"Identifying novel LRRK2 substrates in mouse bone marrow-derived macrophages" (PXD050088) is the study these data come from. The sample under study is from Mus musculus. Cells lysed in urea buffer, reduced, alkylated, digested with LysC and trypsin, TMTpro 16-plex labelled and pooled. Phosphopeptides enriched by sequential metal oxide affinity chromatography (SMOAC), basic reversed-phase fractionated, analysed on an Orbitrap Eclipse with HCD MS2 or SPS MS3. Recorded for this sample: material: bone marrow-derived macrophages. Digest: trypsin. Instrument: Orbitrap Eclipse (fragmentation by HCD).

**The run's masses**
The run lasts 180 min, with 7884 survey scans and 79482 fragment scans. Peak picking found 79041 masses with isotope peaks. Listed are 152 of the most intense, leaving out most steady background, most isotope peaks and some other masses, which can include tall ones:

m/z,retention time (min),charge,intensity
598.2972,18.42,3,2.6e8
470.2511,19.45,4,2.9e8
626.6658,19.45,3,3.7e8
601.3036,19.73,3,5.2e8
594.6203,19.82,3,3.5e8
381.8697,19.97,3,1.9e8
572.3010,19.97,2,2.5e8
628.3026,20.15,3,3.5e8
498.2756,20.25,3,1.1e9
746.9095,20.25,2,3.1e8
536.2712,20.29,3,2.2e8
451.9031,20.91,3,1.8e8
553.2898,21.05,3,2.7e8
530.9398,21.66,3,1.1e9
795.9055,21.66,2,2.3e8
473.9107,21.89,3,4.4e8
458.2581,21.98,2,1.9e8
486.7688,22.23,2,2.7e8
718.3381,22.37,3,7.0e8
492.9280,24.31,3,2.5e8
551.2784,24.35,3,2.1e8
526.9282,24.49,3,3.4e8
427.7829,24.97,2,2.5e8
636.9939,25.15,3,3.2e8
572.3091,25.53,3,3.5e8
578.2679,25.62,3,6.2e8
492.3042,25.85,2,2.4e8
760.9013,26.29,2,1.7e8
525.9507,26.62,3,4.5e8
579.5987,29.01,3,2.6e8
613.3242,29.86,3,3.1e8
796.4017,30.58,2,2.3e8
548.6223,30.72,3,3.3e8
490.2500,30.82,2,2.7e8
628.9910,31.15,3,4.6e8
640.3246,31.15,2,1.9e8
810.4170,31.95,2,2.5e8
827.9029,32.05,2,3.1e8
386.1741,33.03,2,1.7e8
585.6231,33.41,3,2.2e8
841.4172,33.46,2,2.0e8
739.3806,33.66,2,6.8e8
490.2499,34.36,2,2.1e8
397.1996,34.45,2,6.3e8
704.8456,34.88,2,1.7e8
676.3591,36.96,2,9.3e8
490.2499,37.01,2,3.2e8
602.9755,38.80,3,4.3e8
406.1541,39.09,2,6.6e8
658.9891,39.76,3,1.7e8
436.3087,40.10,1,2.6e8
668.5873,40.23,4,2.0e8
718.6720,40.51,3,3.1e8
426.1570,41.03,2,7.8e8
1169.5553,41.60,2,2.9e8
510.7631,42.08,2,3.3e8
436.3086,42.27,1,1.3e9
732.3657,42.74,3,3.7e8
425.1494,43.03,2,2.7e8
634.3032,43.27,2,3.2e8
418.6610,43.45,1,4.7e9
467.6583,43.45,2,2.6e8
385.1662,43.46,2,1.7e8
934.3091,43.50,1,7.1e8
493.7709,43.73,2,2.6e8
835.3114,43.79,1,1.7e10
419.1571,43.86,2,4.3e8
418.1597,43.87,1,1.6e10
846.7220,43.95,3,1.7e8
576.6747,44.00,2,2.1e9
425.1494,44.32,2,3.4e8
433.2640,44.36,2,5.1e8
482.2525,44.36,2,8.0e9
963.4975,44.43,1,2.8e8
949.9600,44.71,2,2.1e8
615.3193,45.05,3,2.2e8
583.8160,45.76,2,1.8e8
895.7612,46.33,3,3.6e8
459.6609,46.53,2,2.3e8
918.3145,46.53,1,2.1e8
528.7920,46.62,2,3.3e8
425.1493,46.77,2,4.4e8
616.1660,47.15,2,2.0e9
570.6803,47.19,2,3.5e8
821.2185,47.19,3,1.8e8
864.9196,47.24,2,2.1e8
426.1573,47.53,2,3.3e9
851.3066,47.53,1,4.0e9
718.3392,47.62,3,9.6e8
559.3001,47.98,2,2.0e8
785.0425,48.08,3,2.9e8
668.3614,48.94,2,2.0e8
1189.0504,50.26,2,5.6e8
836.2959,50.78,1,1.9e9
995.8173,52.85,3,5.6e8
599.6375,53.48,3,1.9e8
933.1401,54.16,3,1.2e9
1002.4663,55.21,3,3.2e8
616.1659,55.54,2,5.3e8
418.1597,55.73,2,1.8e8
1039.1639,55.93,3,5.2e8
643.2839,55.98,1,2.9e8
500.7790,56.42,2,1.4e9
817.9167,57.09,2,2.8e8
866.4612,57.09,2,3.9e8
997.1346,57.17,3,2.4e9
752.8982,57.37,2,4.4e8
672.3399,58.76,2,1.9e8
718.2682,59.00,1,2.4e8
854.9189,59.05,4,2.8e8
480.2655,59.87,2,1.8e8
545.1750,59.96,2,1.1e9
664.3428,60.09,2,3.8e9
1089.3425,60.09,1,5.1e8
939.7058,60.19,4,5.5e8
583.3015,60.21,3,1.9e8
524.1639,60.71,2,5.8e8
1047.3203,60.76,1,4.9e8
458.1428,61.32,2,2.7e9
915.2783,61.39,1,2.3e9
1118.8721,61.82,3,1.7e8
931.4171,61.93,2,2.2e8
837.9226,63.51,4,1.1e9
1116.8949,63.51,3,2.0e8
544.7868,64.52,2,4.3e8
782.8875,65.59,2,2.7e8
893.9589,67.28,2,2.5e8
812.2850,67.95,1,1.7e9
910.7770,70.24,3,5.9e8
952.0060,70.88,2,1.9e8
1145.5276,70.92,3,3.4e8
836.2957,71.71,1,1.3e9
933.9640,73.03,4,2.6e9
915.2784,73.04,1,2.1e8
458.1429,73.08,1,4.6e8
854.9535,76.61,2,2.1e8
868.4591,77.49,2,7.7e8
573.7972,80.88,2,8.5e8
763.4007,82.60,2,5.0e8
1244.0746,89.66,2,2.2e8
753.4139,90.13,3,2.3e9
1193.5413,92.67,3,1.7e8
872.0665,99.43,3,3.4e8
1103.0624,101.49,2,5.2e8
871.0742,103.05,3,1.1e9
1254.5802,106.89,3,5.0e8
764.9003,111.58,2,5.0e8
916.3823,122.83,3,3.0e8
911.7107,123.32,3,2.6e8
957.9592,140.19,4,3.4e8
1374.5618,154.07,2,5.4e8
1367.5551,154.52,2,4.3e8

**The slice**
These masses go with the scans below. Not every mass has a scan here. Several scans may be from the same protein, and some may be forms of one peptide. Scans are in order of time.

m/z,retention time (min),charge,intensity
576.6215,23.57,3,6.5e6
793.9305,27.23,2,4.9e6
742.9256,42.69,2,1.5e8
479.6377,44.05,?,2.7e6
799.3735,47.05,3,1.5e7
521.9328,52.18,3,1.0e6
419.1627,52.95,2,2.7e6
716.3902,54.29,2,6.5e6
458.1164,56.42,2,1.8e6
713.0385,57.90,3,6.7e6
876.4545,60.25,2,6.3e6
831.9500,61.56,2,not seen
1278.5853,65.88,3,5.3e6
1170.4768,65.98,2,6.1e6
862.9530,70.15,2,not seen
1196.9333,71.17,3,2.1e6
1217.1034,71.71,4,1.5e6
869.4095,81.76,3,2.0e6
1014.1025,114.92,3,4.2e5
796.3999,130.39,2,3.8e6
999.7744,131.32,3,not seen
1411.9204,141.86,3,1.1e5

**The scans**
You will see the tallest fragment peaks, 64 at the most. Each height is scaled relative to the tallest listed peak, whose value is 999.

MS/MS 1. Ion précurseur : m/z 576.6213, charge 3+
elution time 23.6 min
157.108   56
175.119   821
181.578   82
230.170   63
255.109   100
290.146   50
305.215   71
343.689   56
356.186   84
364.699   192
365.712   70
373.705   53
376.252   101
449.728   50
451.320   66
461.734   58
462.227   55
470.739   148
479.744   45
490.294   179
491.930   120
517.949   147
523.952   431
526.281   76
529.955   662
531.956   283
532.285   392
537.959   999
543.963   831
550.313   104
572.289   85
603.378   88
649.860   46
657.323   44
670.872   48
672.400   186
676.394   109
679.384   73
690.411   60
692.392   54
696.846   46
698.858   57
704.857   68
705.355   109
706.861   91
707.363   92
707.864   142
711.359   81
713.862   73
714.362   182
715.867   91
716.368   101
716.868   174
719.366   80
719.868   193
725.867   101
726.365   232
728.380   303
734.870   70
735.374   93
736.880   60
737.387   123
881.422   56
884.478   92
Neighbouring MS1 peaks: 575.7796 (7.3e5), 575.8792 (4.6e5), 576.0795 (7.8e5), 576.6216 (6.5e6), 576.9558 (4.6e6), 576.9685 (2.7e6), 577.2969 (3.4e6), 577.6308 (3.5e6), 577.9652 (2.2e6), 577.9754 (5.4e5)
ID: (+304.21)-ANLS(+79.97)PDRGSRDR, probability 50%; (+304.21)-ANLSPDRGS(+79.97)RDR, probability 45%
Same sequence; the site is what is uncertain.
Protein: Zinc finger CCCH domain-containing protein 18 (Zc3h18, Q0P678)
Peak annotations, assuming the first: 157.108 [y_1-H2O+], 175.119 [y_1+], 290.146 [y_2+], 305.215 [intact tag], 364.699 [y_6-H2O++], 373.705 [y_6++], 376.252 [b_1+], 470.739 [y_8-H2O++], 479.744 [y_8++], 490.294 [b_2+], 543.963 [parent-H3PO4+++], 572.289 [y_5-H2O+], 603.378 [b_3+], 670.872 [b_10-H3PO4++], 672.400 [b_4-H3PO4+], 884.478 [b_6-H3PO4+]

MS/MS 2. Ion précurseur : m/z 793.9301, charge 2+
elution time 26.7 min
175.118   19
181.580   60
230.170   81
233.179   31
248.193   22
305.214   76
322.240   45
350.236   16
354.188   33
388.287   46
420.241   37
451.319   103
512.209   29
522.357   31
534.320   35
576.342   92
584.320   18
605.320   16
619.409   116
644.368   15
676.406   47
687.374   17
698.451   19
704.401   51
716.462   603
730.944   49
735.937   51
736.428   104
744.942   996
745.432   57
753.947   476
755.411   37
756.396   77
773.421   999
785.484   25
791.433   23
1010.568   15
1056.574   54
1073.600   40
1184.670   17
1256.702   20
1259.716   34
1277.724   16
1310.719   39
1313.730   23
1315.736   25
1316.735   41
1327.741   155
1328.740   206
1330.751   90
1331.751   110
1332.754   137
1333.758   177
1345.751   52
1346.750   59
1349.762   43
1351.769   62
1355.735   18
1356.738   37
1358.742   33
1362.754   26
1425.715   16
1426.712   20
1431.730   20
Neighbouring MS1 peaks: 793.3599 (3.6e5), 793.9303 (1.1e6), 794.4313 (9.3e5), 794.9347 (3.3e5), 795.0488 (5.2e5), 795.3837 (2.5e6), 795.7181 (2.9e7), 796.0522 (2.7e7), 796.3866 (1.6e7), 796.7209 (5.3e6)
ID: (+304.21)-DRQS(+79.97)PPAK(+304.21), probability 99%
Protein: Zinc finger CCCH domain-containing protein 18 (Zc3h18, Q0P678)
Peak annotations: 305.214 [intact tag], 420.241 [b_1+], 451.319 [y_1+], 522.357 [y_2+], 576.342 [b_2+], 619.409 [y_3+], 676.406 [a_3+], 687.374 [b_3-NH3+], 698.451 [y_4-H2O+], 704.401 [b_3+], 716.462 [y_4+], 744.942 [parent-H3PO4++], 773.421 [b_4-H3PO4+], 785.484 [y_5-H3PO4+]

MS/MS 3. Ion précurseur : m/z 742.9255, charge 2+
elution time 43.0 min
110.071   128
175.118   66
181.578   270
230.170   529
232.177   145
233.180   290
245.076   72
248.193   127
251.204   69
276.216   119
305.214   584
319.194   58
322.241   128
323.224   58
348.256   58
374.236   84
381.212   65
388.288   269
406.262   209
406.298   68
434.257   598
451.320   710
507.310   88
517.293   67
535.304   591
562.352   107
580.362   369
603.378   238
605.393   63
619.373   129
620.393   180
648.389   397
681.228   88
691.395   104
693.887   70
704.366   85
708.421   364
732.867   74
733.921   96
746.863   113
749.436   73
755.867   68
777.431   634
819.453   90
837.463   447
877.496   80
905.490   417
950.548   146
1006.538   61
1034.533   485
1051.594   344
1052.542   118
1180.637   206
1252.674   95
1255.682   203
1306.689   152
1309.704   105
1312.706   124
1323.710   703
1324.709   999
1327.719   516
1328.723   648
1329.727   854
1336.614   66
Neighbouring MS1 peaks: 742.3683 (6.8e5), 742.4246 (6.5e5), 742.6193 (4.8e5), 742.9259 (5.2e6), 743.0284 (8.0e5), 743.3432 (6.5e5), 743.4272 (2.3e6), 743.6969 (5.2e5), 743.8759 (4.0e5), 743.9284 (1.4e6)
ID: (+304.21)-ETIEQEK(+304.21), probability 99%
Protein: Thymosin beta-10 (Tmsb10, Q6ZWY8) (or a close relative)
Peak annotations: 305.214 [intact tag], 406.262 [a_1+], 434.257 [b_1+], 451.320 [y_1+], 507.310 [a_2+], 517.293 [b_2-H2O+], 535.304 [b_2+], 562.352 [y_2-H2O+], 580.362 [y_2+], 620.393 [a_3+], 648.389 [b_3+], 691.395 [y_3-NH3+], 708.421 [y_3+], 733.921 [parent-H2O++], 749.436 [a_4+], 777.431 [b_4+], 819.453 [y_4-H2O+], 837.463 [y_4+], 877.496 [a_5+], 905.490 [b_5+], 950.548 [y_5+], 1006.538 [a_6+], 1034.533 [b_6+], 1051.594 [y_6+]

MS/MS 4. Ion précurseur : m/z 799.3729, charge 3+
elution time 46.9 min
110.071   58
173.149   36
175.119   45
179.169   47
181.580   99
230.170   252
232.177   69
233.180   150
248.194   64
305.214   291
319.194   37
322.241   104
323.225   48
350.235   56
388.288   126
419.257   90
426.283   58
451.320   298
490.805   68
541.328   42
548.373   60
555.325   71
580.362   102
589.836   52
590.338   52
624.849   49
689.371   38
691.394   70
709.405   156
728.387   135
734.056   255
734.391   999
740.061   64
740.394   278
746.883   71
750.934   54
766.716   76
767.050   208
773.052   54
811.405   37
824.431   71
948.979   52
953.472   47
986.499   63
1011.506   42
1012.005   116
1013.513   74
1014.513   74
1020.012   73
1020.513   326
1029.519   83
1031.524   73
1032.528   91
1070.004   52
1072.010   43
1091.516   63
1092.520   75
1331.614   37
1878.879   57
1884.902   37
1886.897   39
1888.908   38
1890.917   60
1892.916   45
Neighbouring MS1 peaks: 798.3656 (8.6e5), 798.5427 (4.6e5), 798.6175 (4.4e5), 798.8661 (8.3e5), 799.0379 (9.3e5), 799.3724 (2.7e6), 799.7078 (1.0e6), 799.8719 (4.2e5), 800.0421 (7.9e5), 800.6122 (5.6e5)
ID: (+304.21)-NK(+304.21)EES(+79.97)S(+79.97)EDEEK(+304.21), probability 99%
Protein: Protein DEK (Dek, Q7TNV0)
Peak annotations: 305.214 [intact tag], 419.257 [b_1+], 426.283 [b_2++], 451.320 [y_1+], 490.805 [b_3++], 555.325 [b_4++], 580.362 [y_2+], 589.836 [b_5-H3PO4++], 590.338 [b_5-H3PO4++ 13C], 691.394 [y_3-H2O+], 709.405 [y_3+], 766.716 [parent-H3PO4+++], 824.431 [y_4+], 953.472 [y_5+]

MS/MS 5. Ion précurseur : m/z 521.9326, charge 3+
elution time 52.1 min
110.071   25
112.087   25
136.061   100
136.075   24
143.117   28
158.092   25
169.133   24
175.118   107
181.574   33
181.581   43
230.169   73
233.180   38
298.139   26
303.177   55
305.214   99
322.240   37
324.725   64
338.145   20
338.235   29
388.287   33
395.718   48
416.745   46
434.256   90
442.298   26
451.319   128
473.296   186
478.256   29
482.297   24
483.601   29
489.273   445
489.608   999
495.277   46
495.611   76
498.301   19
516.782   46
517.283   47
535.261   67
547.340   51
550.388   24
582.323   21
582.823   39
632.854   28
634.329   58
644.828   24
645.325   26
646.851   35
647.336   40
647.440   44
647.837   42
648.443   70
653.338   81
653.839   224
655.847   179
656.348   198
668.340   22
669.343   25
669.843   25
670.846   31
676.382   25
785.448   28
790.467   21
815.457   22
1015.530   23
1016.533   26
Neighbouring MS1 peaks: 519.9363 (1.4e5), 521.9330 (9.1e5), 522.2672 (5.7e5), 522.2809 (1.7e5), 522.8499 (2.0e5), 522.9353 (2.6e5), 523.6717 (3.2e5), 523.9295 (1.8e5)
ID: (+304.21)-ELERVYS(+79.97)QR, probability 99%
Protein: Leucine repeat adapter protein 25 (Fam89b, Q9QUI1)
Peak annotations: 112.087 [Imm-R-NH3], 136.075 [Imm-Y], 158.092 [y_1-NH3+], 175.118 [y_1+], 303.177 [y_2+], 305.214 [intact tag], 395.718 [y_6-H3PO4++], 416.745 [b_4++], 434.256 [b_1+], 489.273 [parent-H3PO4+++], 498.301 [internal-LERV], 516.782 [y_8-H3PO4++], 517.283 [y_8-H3PO4++ 13C], 535.261 [y_4-H3PO4+], 547.340 [b_2+], 582.323 [b_7-H3PO4++], 634.329 [y_5-H3PO4+], 676.382 [b_3+], 815.457 [b_4-NH3+]

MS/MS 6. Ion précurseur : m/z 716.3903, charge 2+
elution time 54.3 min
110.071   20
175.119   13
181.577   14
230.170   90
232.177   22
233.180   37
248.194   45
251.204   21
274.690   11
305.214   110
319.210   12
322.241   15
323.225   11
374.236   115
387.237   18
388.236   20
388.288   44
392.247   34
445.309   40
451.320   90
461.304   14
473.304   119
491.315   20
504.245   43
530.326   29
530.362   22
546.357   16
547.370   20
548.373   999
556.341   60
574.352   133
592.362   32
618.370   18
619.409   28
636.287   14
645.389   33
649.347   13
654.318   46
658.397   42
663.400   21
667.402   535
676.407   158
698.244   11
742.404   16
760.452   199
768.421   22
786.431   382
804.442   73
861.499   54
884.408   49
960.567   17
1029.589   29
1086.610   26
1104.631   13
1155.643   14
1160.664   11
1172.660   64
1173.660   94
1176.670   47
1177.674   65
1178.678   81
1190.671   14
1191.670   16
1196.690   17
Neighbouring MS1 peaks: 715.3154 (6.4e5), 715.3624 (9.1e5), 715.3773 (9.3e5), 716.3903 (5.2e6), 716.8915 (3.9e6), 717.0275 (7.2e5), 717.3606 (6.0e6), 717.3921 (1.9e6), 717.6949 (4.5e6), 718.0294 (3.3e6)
ID: (+304.21)-S(+79.97)VTPDPK(+304.21), probability 90%; (+304.21)-SVT(+79.97)PDPK(+304.21), probability 5%
Same sequence; the site is what is uncertain.
Protein: Death effector domain-containing protein (Dedd, Q9Z1L3)
Peak annotations, assuming the first: 305.214 [intact tag], 451.320 [y_1+], 473.304 [b_2-H3PO4+], 530.362 [y_2-H2O+], 548.373 [y_2+], 574.352 [b_3-H3PO4+], 645.389 [y_3-H2O+], 654.318 [b_3-H2O+], 663.400 [y_3+], 667.402 [parent-H3PO4++], 760.452 [y_4+], 786.431 [b_5-H3PO4+], 861.499 [y_5+], 884.408 [b_5+], 960.567 [y_6+]

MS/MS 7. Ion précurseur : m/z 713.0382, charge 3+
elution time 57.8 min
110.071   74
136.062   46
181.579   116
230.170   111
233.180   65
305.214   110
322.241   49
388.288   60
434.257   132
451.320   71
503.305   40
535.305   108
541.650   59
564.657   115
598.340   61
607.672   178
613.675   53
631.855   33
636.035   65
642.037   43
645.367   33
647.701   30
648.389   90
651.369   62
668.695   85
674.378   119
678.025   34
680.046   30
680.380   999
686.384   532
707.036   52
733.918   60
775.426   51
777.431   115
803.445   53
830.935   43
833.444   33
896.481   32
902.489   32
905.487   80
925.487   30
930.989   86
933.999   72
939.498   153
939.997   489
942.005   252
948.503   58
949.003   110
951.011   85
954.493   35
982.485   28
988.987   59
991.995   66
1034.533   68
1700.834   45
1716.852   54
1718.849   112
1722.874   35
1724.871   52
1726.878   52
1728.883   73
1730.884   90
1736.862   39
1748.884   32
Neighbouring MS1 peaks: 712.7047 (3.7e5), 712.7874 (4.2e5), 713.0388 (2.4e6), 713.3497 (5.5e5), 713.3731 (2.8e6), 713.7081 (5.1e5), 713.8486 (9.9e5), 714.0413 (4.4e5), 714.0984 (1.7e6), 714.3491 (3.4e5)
Compared with scan 3, the neutral mass is about 652.26 Da heavier. The peaks in common include that scan's b_1+, b_2+, b_3+, b_4+, b_5+ and b_6+.
ID: (+304.21)-ETIEQEK(+304.21)RS(+79.97)EIS, probability 95%; (+304.21)-ETIEQEK(+304.21)RSEIS(+79.97), probability 5%
Same sequence; the site is what is uncertain.
Protein: Thymosin beta-10 (Tmsb10, Q6ZWY8)
Peak annotations, assuming the first: 305.214 [intact tag], 434.257 [b_1+], 503.305 [y_6-H3PO4++], 535.305 [b_2+], 631.855 [y_8-H3PO4++], 648.389 [b_3+], 680.380 [parent-H3PO4+++], 707.036 [parent-H2O+++], 733.918 [b_7++], 777.431 [b_4+], 905.487 [b_5+], 1034.533 [b_6+]

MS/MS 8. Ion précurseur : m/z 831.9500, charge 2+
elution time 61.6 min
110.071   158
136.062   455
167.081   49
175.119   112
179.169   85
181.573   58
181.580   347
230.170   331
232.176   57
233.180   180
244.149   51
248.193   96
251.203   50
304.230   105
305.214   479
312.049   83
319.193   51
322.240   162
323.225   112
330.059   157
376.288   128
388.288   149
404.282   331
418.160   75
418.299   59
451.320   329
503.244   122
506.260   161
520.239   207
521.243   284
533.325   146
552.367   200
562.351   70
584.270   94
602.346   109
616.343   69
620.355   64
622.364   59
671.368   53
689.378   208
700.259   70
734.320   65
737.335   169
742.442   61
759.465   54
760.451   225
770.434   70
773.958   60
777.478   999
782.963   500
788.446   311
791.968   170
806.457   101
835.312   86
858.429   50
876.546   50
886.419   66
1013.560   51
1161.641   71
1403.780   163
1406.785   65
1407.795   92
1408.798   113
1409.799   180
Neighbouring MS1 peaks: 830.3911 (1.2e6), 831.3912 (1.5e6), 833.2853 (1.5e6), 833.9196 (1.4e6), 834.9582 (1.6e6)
ID: (+304.21)-VESS(+79.97)VPQTK(+304.21), probability 95%
Protein: Myeloid differentiation primary response protein MyD88 (Myd88, P22366)
Peak annotations: 305.214 [intact tag], 376.288 [a_1+], 404.282 [b_1+], 451.320 [y_1+], 533.325 [b_2+], 552.367 [y_2+], 602.346 [b_3-H2O+], 620.355 [b_3+], 689.378 [b_4-H3PO4+], 759.465 [y_4-H2O+], 760.451 [y_4-NH3+], 777.478 [y_4+], 782.963 [parent-H3PO4++], 788.446 [b_5-H3PO4+], 858.429 [a_5+], 876.546 [y_5+], 886.419 [b_5+], 1013.560 [b_7-H3PO4+], 1161.641 [y_8-H3PO4+]

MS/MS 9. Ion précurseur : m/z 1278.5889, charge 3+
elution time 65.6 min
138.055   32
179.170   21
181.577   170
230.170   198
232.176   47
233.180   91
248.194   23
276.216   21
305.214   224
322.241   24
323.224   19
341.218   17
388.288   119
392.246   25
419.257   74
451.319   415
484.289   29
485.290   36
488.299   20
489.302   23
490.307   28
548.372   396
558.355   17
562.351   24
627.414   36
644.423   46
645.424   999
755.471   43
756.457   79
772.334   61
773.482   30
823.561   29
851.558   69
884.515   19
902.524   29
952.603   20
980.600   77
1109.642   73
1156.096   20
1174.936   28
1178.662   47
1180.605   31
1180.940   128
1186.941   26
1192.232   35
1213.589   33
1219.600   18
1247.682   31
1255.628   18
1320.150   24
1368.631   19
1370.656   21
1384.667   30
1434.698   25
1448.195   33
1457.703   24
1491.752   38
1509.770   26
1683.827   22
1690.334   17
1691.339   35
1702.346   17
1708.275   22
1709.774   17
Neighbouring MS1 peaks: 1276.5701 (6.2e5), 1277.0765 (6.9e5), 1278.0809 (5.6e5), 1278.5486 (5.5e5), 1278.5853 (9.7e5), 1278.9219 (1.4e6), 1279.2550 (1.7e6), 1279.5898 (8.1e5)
ID: (+304.21)-NK(+304.21)EES(+79.97)S(+79.97)EDEEK(+304.21)ES(+79.97)EEEQPPK(+304.21), probability 75%; anything else, probability 25%
Protein: Protein DEK (Dek, Q7TNV0), if the peptide is right
Peak annotations: 305.214 [intact tag], 419.257 [b_1+], 451.319 [y_1+], 548.372 [y_2+], 562.351 [internal-K(+304.21)E], 627.414 [y_3-H2O+], 645.424 [y_3+], 755.471 [y_4-H2O+], 756.457 [y_4-NH3+], 773.482 [y_4+], 823.561 [a_2+], 851.558 [b_2+], 884.515 [y_5-H2O+], 902.524 [y_5+], 952.603 [a_3+], 980.600 [b_3+], 1109.642 [b_4+], 1178.662 [b_5-H3PO4+]

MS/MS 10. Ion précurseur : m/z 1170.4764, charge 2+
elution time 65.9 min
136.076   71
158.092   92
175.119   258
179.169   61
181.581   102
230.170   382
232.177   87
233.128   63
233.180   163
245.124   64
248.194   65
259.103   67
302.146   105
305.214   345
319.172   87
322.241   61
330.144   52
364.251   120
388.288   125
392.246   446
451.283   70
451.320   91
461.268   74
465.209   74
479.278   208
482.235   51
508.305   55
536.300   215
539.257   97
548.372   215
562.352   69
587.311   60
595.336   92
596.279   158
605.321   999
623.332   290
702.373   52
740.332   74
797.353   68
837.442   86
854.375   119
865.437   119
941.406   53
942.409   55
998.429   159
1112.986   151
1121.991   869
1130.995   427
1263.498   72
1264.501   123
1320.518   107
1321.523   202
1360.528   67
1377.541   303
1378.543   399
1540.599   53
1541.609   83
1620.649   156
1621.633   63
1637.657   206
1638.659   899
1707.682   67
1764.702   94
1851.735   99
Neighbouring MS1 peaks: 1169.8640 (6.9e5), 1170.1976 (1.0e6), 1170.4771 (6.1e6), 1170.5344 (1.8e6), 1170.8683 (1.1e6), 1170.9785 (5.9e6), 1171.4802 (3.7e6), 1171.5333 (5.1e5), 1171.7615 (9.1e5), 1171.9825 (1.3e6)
ID: not identified

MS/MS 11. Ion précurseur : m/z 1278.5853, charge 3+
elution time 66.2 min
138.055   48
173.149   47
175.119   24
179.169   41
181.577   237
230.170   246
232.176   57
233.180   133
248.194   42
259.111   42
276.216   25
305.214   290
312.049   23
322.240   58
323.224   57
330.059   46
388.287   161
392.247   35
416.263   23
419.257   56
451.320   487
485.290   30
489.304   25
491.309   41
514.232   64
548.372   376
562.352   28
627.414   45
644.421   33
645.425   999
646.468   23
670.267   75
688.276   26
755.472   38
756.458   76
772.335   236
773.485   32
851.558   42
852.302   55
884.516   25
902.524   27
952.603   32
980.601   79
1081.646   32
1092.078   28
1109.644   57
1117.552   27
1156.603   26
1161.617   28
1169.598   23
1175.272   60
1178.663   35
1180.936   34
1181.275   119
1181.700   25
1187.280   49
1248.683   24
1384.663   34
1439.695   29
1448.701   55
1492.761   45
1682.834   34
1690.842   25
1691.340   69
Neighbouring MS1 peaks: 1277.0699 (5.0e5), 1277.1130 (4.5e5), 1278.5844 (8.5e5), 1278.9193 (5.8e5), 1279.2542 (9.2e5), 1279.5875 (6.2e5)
ID: (+304.21)-NK(+304.21)EES(+79.97)S(+79.97)EDEEK(+304.21)ES(+79.97)EEEQPPK(+304.21), probability 90%
Protein: Protein DEK (Dek, Q7TNV0)
Peak annotations: 305.214 [intact tag], 419.257 [b_1+], 451.320 [y_1+], 548.372 [y_2+], 562.352 [internal-K(+304.21)E], 627.414 [y_3-H2O+], 645.425 [y_3+], 755.472 [y_4-H2O+], 756.458 [y_4-NH3+], 773.485 [y_4+], 851.558 [b_2+], 884.516 [y_5-H2O+], 902.524 [y_5+], 952.603 [a_3+], 980.601 [b_3+], 1081.646 [a_4+], 1109.644 [b_4+], 1178.663 [b_5-H3PO4+]

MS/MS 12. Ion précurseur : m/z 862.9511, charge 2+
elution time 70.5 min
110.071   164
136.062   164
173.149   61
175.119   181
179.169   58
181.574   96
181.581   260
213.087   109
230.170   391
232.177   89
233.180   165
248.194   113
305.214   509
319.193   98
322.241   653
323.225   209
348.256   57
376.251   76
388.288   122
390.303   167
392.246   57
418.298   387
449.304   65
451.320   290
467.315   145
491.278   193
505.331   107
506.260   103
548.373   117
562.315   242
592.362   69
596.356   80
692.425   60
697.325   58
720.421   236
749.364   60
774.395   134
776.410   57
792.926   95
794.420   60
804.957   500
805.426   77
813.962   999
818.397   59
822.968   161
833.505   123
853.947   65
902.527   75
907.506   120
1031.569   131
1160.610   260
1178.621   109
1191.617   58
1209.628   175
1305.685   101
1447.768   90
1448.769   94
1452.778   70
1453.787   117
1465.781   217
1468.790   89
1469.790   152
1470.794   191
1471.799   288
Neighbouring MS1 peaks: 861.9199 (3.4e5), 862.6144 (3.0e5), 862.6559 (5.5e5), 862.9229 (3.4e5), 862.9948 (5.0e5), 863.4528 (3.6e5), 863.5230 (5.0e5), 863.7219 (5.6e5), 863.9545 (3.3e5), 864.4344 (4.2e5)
ID: unidentified

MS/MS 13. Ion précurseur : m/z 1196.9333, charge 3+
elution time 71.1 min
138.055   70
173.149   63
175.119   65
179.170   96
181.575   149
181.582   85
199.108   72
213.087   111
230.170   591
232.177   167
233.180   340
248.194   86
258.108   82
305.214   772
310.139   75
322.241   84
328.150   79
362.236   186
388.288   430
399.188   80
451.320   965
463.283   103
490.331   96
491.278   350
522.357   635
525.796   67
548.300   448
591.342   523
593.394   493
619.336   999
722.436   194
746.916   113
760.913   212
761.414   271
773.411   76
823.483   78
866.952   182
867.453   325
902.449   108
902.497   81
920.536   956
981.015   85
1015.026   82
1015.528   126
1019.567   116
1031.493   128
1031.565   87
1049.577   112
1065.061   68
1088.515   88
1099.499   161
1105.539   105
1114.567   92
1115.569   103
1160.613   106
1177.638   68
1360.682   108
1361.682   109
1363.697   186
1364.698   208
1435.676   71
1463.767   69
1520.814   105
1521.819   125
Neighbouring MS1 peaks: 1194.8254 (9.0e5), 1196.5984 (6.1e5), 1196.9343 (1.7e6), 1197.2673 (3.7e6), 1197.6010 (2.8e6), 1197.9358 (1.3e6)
ID: (+304.21)-GEGAPGEEGK(+304.21)PDVQS(+79.97)VGEQEPTEAAK(+304.21), probability 99%
Protein: Zinc finger CCCH domain-containing protein 18 (Zc3h18, Q0P678)
Peak annotations: 199.108 [internal-PT], 213.087 [internal-PD], 258.108 [internal-EQ], 305.214 [intact tag], 310.139 [internal-EPT-H2O], 328.150 [internal-EPT], 362.236 [b_1+], 399.188 [internal-PTEA], 451.320 [y_1+], 463.283 [a_2+], 490.331 [internal-GK(+304.21)], 491.278 [b_2+], 522.357 [y_2+], 548.300 [b_3+], 591.342 [a_4+], 593.394 [y_3+], 619.336 [b_4+], 722.436 [y_4+], 760.913 [b_10++], 761.414 [b_10++ 13C], 773.411 [b_6+], 823.483 [y_5+], 866.952 [b_12++], 867.453 [b_12++ 13C], 902.449 [b_7+], 920.536 [y_6+], 1015.026 [b_15-H3PO4++], 1015.528 [b_15-H3PO4++ 13C], 1031.493 [b_8+], 1031.565 [y_7-H2O+], 1049.577 [y_7+], 1088.515 [b_9+], 1160.613 [y_8-NH3+], 1177.638 [y_8+], 1363.697 [y_10+], 1364.698 [y_10+ 13C], 1520.814 [b_10+], 1521.819 [b_10+ 13C]

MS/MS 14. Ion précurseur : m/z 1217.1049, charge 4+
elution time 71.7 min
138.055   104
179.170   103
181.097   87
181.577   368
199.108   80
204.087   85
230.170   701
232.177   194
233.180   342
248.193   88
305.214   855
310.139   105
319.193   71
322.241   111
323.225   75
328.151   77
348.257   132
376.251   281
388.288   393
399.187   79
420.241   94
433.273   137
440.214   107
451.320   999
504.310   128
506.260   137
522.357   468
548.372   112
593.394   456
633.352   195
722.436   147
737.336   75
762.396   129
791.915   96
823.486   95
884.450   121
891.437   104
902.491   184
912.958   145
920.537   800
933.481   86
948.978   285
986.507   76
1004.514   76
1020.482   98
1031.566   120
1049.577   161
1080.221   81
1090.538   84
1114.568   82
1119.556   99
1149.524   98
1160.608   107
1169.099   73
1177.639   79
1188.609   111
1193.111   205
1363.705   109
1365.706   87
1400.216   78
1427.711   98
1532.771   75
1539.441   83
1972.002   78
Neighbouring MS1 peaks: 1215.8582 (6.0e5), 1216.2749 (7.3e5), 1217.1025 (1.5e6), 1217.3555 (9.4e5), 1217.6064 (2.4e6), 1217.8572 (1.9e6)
Relative to scan 13, the neutral mass is about 1276.61 Da heavier. Recurring here: scan 13's y_2+, y_3+, y_4+, y_5+, y_6+, y_7+, y_8+ and y_10+.
ID: (+304.21)-AGAEEEEEK(+304.21)GEGAPGEEGK(+304.21)PDVQS(+79.97)VGEQEPTEAAK(+304.21), probability 99%
Protein: Zinc finger CCCH domain-containing protein 18 (Zc3h18, Q0P678)
Peak annotations: 181.097 [internal-PT-H2O], 199.108 [internal-PT], 305.214 [intact tag], 310.139 [internal-EPT-H2O], 328.151 [internal-EPT], 348.257 [a_1+], 376.251 [b_1+], 399.187 [internal-PTEA], 433.273 [b_2+], 440.214 [internal-PDVQ], 451.320 [y_1+], 504.310 [b_3+], 522.357 [y_2+], 593.394 [y_3+], 633.352 [b_4+], 722.436 [y_4+], 762.396 [b_5+], 823.486 [y_5+], 884.450 [b_11++], 891.437 [b_6+], 902.491 [internal-PGEEGK(+304.21)], 912.958 [b_12++], 920.537 [y_6+], 1020.482 [b_7+], 1031.566 [y_7-H2O+], 1049.577 [y_7+], 1149.524 [b_8+], 1160.608 [y_8-NH3+], 1177.639 [y_8+], 1363.705 [y_10+]

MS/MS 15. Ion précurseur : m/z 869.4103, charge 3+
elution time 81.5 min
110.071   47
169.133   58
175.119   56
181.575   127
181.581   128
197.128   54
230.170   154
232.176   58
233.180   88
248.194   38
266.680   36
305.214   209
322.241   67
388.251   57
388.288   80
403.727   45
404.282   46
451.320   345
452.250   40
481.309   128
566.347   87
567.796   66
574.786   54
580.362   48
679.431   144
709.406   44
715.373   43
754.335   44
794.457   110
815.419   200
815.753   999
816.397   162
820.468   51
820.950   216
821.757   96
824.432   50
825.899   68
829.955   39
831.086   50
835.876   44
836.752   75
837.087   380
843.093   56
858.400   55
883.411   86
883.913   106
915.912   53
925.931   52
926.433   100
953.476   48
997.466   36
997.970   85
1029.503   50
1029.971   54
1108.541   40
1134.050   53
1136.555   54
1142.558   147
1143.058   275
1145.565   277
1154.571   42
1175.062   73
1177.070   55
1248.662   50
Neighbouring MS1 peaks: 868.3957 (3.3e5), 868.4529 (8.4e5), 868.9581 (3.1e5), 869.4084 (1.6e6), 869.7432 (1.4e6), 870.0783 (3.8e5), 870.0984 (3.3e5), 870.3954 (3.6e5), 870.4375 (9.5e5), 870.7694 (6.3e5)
ID: (+304.21)-M(+15.99)FLS(+79.97)EESERSTDDIDK(+304.21), probability 30%; (+304.21)-M(+15.99)FLSEESERS(+79.97)TDDIDK(+304.21), probability 30%; (+304.21)-M(+15.99)FLSEES(+79.97)ERSTDDIDK(+304.21), probability 15%; (+304.21)-M(+15.99)FLSEESERST(+79.97)DDIDK(+304.21), probability 15%
Same sequence; the site is what is uncertain.
Protein: C-type lectin domain family 12 member A (Clec12a, Q504P2)
Peak annotations, assuming the first: 305.214 [intact tag], 451.320 [y_1+], 452.250 [b_1+], 566.347 [y_2+], 679.431 [y_3+], 794.457 [y_4+], 836.752 [parent-H3PO4+++]

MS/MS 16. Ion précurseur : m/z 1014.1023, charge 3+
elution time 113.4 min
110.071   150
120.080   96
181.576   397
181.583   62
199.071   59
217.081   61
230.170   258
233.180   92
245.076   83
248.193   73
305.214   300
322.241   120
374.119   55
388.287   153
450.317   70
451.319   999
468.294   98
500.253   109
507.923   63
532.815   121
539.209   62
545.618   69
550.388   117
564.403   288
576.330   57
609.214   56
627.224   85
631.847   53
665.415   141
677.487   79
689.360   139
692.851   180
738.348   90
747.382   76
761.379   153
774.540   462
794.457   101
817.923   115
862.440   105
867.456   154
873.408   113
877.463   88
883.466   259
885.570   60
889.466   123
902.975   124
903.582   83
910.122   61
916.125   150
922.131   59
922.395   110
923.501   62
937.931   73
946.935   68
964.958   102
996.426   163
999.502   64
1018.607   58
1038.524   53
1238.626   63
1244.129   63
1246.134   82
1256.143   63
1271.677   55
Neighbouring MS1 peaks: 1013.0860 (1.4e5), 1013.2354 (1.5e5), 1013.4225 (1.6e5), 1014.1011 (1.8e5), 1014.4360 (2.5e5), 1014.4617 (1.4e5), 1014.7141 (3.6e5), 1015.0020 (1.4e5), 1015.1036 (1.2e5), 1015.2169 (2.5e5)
ID: (+304.21)-K(+304.21)ES(+79.97)ES(+79.97)EDS(+79.97)S(+79.97)DDEPLIK(+304.21), probability 95%
Protein: Protein DEK (Dek, Q7TNV0)
Peak annotations: 305.214 [intact tag], 451.319 [y_1+], 468.294 [b_3-H3PO4++], 532.815 [b_4-H3PO4++], 564.403 [y_2+], 677.487 [y_3+], 738.348 [b_7-H3PO4++], 774.540 [y_4+], 885.570 [y_5-H2O+], 903.582 [y_5+], 1018.607 [y_6+]

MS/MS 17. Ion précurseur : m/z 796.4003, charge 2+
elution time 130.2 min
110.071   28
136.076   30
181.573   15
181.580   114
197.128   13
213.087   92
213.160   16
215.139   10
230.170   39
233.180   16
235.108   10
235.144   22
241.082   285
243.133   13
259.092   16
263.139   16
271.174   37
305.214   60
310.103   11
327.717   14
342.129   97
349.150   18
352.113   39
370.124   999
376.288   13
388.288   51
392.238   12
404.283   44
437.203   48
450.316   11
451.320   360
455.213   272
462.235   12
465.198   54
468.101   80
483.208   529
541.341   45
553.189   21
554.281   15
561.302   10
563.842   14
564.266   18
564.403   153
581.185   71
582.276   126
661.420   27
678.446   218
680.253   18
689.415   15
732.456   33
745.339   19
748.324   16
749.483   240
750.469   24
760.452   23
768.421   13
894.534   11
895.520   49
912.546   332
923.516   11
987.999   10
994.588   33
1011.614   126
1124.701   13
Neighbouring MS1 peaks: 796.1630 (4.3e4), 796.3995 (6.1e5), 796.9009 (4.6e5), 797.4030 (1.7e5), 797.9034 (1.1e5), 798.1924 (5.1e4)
ID: (+42.01)-S(+79.97)EEIVYANLK(+304.21), probability 99%
Protein: C-type lectin domain family 12 member A (Clec12a, Q504P2)
Peak annotations: 136.076 [Imm-Y], 213.160 [internal-IV], 215.139 [internal-EI-CO], 235.108 [internal-YA], 235.144 [internal-VY-CO], 241.082 [b_2-H3PO4+], 243.133 [internal-EI], 259.092 [internal-EE], 263.139 [internal-VY], 305.214 [intact tag], 349.150 [internal-YAN], 370.124 [b_3-H3PO4+], 451.320 [y_1+], 462.235 [internal-YANL], 468.101 [b_3+], 483.208 [b_4-H3PO4+], 553.189 [a_4+], 564.403 [y_2+], 581.185 [b_4+], 582.276 [b_5-H3PO4+], 661.420 [y_3-NH3+], 678.446 [y_3+], 680.253 [b_5+], 732.456 [y_4-NH3+], 745.339 [b_6-H3PO4+], 749.483 [y_4+], 895.520 [y_5-NH3+], 912.546 [y_5+], 994.588 [y_6-NH3+], 1011.614 [y_6+], 1124.701 [y_7+]

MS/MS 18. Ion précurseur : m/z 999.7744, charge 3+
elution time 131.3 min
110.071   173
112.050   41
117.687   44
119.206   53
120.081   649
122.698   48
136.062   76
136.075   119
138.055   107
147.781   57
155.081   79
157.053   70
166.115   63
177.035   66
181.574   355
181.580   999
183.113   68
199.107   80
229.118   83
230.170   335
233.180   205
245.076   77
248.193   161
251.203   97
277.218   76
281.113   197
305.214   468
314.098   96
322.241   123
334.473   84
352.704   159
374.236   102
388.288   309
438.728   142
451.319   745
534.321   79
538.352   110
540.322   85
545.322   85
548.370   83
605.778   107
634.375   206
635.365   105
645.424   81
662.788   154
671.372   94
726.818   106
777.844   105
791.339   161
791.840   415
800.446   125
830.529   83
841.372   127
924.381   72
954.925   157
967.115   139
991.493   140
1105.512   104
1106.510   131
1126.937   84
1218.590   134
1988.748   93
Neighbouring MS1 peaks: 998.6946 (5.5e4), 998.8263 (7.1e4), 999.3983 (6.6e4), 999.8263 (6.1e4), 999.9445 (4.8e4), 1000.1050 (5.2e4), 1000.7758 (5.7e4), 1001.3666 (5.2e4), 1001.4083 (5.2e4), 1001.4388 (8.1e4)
ID: unidentified

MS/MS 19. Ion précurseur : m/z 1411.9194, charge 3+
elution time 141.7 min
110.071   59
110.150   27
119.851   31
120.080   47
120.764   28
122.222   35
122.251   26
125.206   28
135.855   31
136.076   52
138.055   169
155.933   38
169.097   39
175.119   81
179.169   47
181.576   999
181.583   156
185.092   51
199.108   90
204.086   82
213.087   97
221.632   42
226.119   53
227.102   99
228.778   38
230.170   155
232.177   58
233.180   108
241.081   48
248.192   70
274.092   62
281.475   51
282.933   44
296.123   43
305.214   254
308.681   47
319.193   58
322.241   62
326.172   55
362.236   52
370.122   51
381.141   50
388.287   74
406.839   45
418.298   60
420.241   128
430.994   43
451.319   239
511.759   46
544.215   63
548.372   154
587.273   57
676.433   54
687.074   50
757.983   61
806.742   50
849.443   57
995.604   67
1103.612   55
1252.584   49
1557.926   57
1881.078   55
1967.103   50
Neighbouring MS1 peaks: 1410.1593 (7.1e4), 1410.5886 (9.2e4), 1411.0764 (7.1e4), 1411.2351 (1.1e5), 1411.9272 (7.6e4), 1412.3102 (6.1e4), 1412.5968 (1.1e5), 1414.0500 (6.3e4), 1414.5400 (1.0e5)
ID: unknown

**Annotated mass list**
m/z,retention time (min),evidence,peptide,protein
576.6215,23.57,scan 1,(+304.21)-ANLS(+79.97)PDRGSRDR (site uncertain),Zc3h18
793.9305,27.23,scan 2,(+304.21)-DRQS(+79.97)PPAK(+304.21),Zc3h18
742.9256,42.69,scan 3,(+304.21)-ETIEQEK(+304.21),Tmsb10 (or a close relative)
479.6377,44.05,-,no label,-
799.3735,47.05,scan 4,(+304.21)-NK(+304.21)EES(+79.97)S(+79.97)EDEEK(+304.21),Dek
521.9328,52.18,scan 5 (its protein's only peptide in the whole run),(+304.21)-ELERVYS(+79.97)QR,Fam89b (rests on one peptide)
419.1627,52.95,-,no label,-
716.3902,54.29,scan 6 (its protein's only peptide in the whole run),(+304.21)-S(+79.97)VTPDPK(+304.21) (site uncertain),Dedd (rests on one peptide)
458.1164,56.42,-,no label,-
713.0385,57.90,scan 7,(+304.21)-ETIEQEK(+304.21)RS(+79.97)EIS (site uncertain),Tmsb10
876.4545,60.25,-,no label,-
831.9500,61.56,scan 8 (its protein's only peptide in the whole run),(+304.21)-VESS(+79.97)VPQTK(+304.21),Myd88 (rests on one peptide)
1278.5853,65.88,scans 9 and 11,(+304.21)-NK(+304.21)EES(+79.97)S(+79.97)EDEEK(+304.21)ES(+79.97)EEEQPPK(+304.21),Dek
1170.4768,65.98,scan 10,no label,-
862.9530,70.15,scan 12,no label,-
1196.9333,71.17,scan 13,(+304.21)-GEGAPGEEGK(+304.21)PDVQS(+79.97)VGEQEPTEAAK(+304.21),Zc3h18
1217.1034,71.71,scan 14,(+304.21)-AGAEEEEEK(+304.21)GEGAPGEEGK(+304.21)PDVQS(+79.97)VGEQEPTEAAK(+304.21),Zc3h18
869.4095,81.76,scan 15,(+304.21)-M(+15.99)FLS(+79.97)EESERSTDDIDK(+304.21) (site uncertain),Clec12a
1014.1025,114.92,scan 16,(+304.21)-K(+304.21)ES(+79.97)ES(+79.97)EDS(+79.97)S(+79.97)DDEPLIK(+304.21),Dek
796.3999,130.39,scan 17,(+42.01)-S(+79.97)EEIVYANLK(+304.21),Clec12a
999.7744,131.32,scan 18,no label,-
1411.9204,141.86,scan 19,no label,-

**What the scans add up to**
- Scans 1, 2, 13 and 14: 4 peptides of Zinc finger CCCH domain-containing protein 18 (Zc3h18, Q0P678). These scans cover residues 146-180, 835-842 and 844-855 of its 948 residues.
- Scans 3 and 7: 2 peptides of Thymosin beta-10 (Tmsb10, Q6ZWY8). These scans cover residues 33-44 of its 44 residues. 1 of the peptides could also come from a close relative.
- Scans 4, 11 and 16: 3 peptides of Protein DEK (Dek, Q7TNV0). These scans cover residues 243-262 and 304-319 of its 380 residues. Scan 9 may belong here too.
- Scans 15 and 17: 2 peptides of C-type lectin domain family 12 member A (Clec12a, Q504P2). These scans cover residues 2-11 and 207-222 of its 267 residues.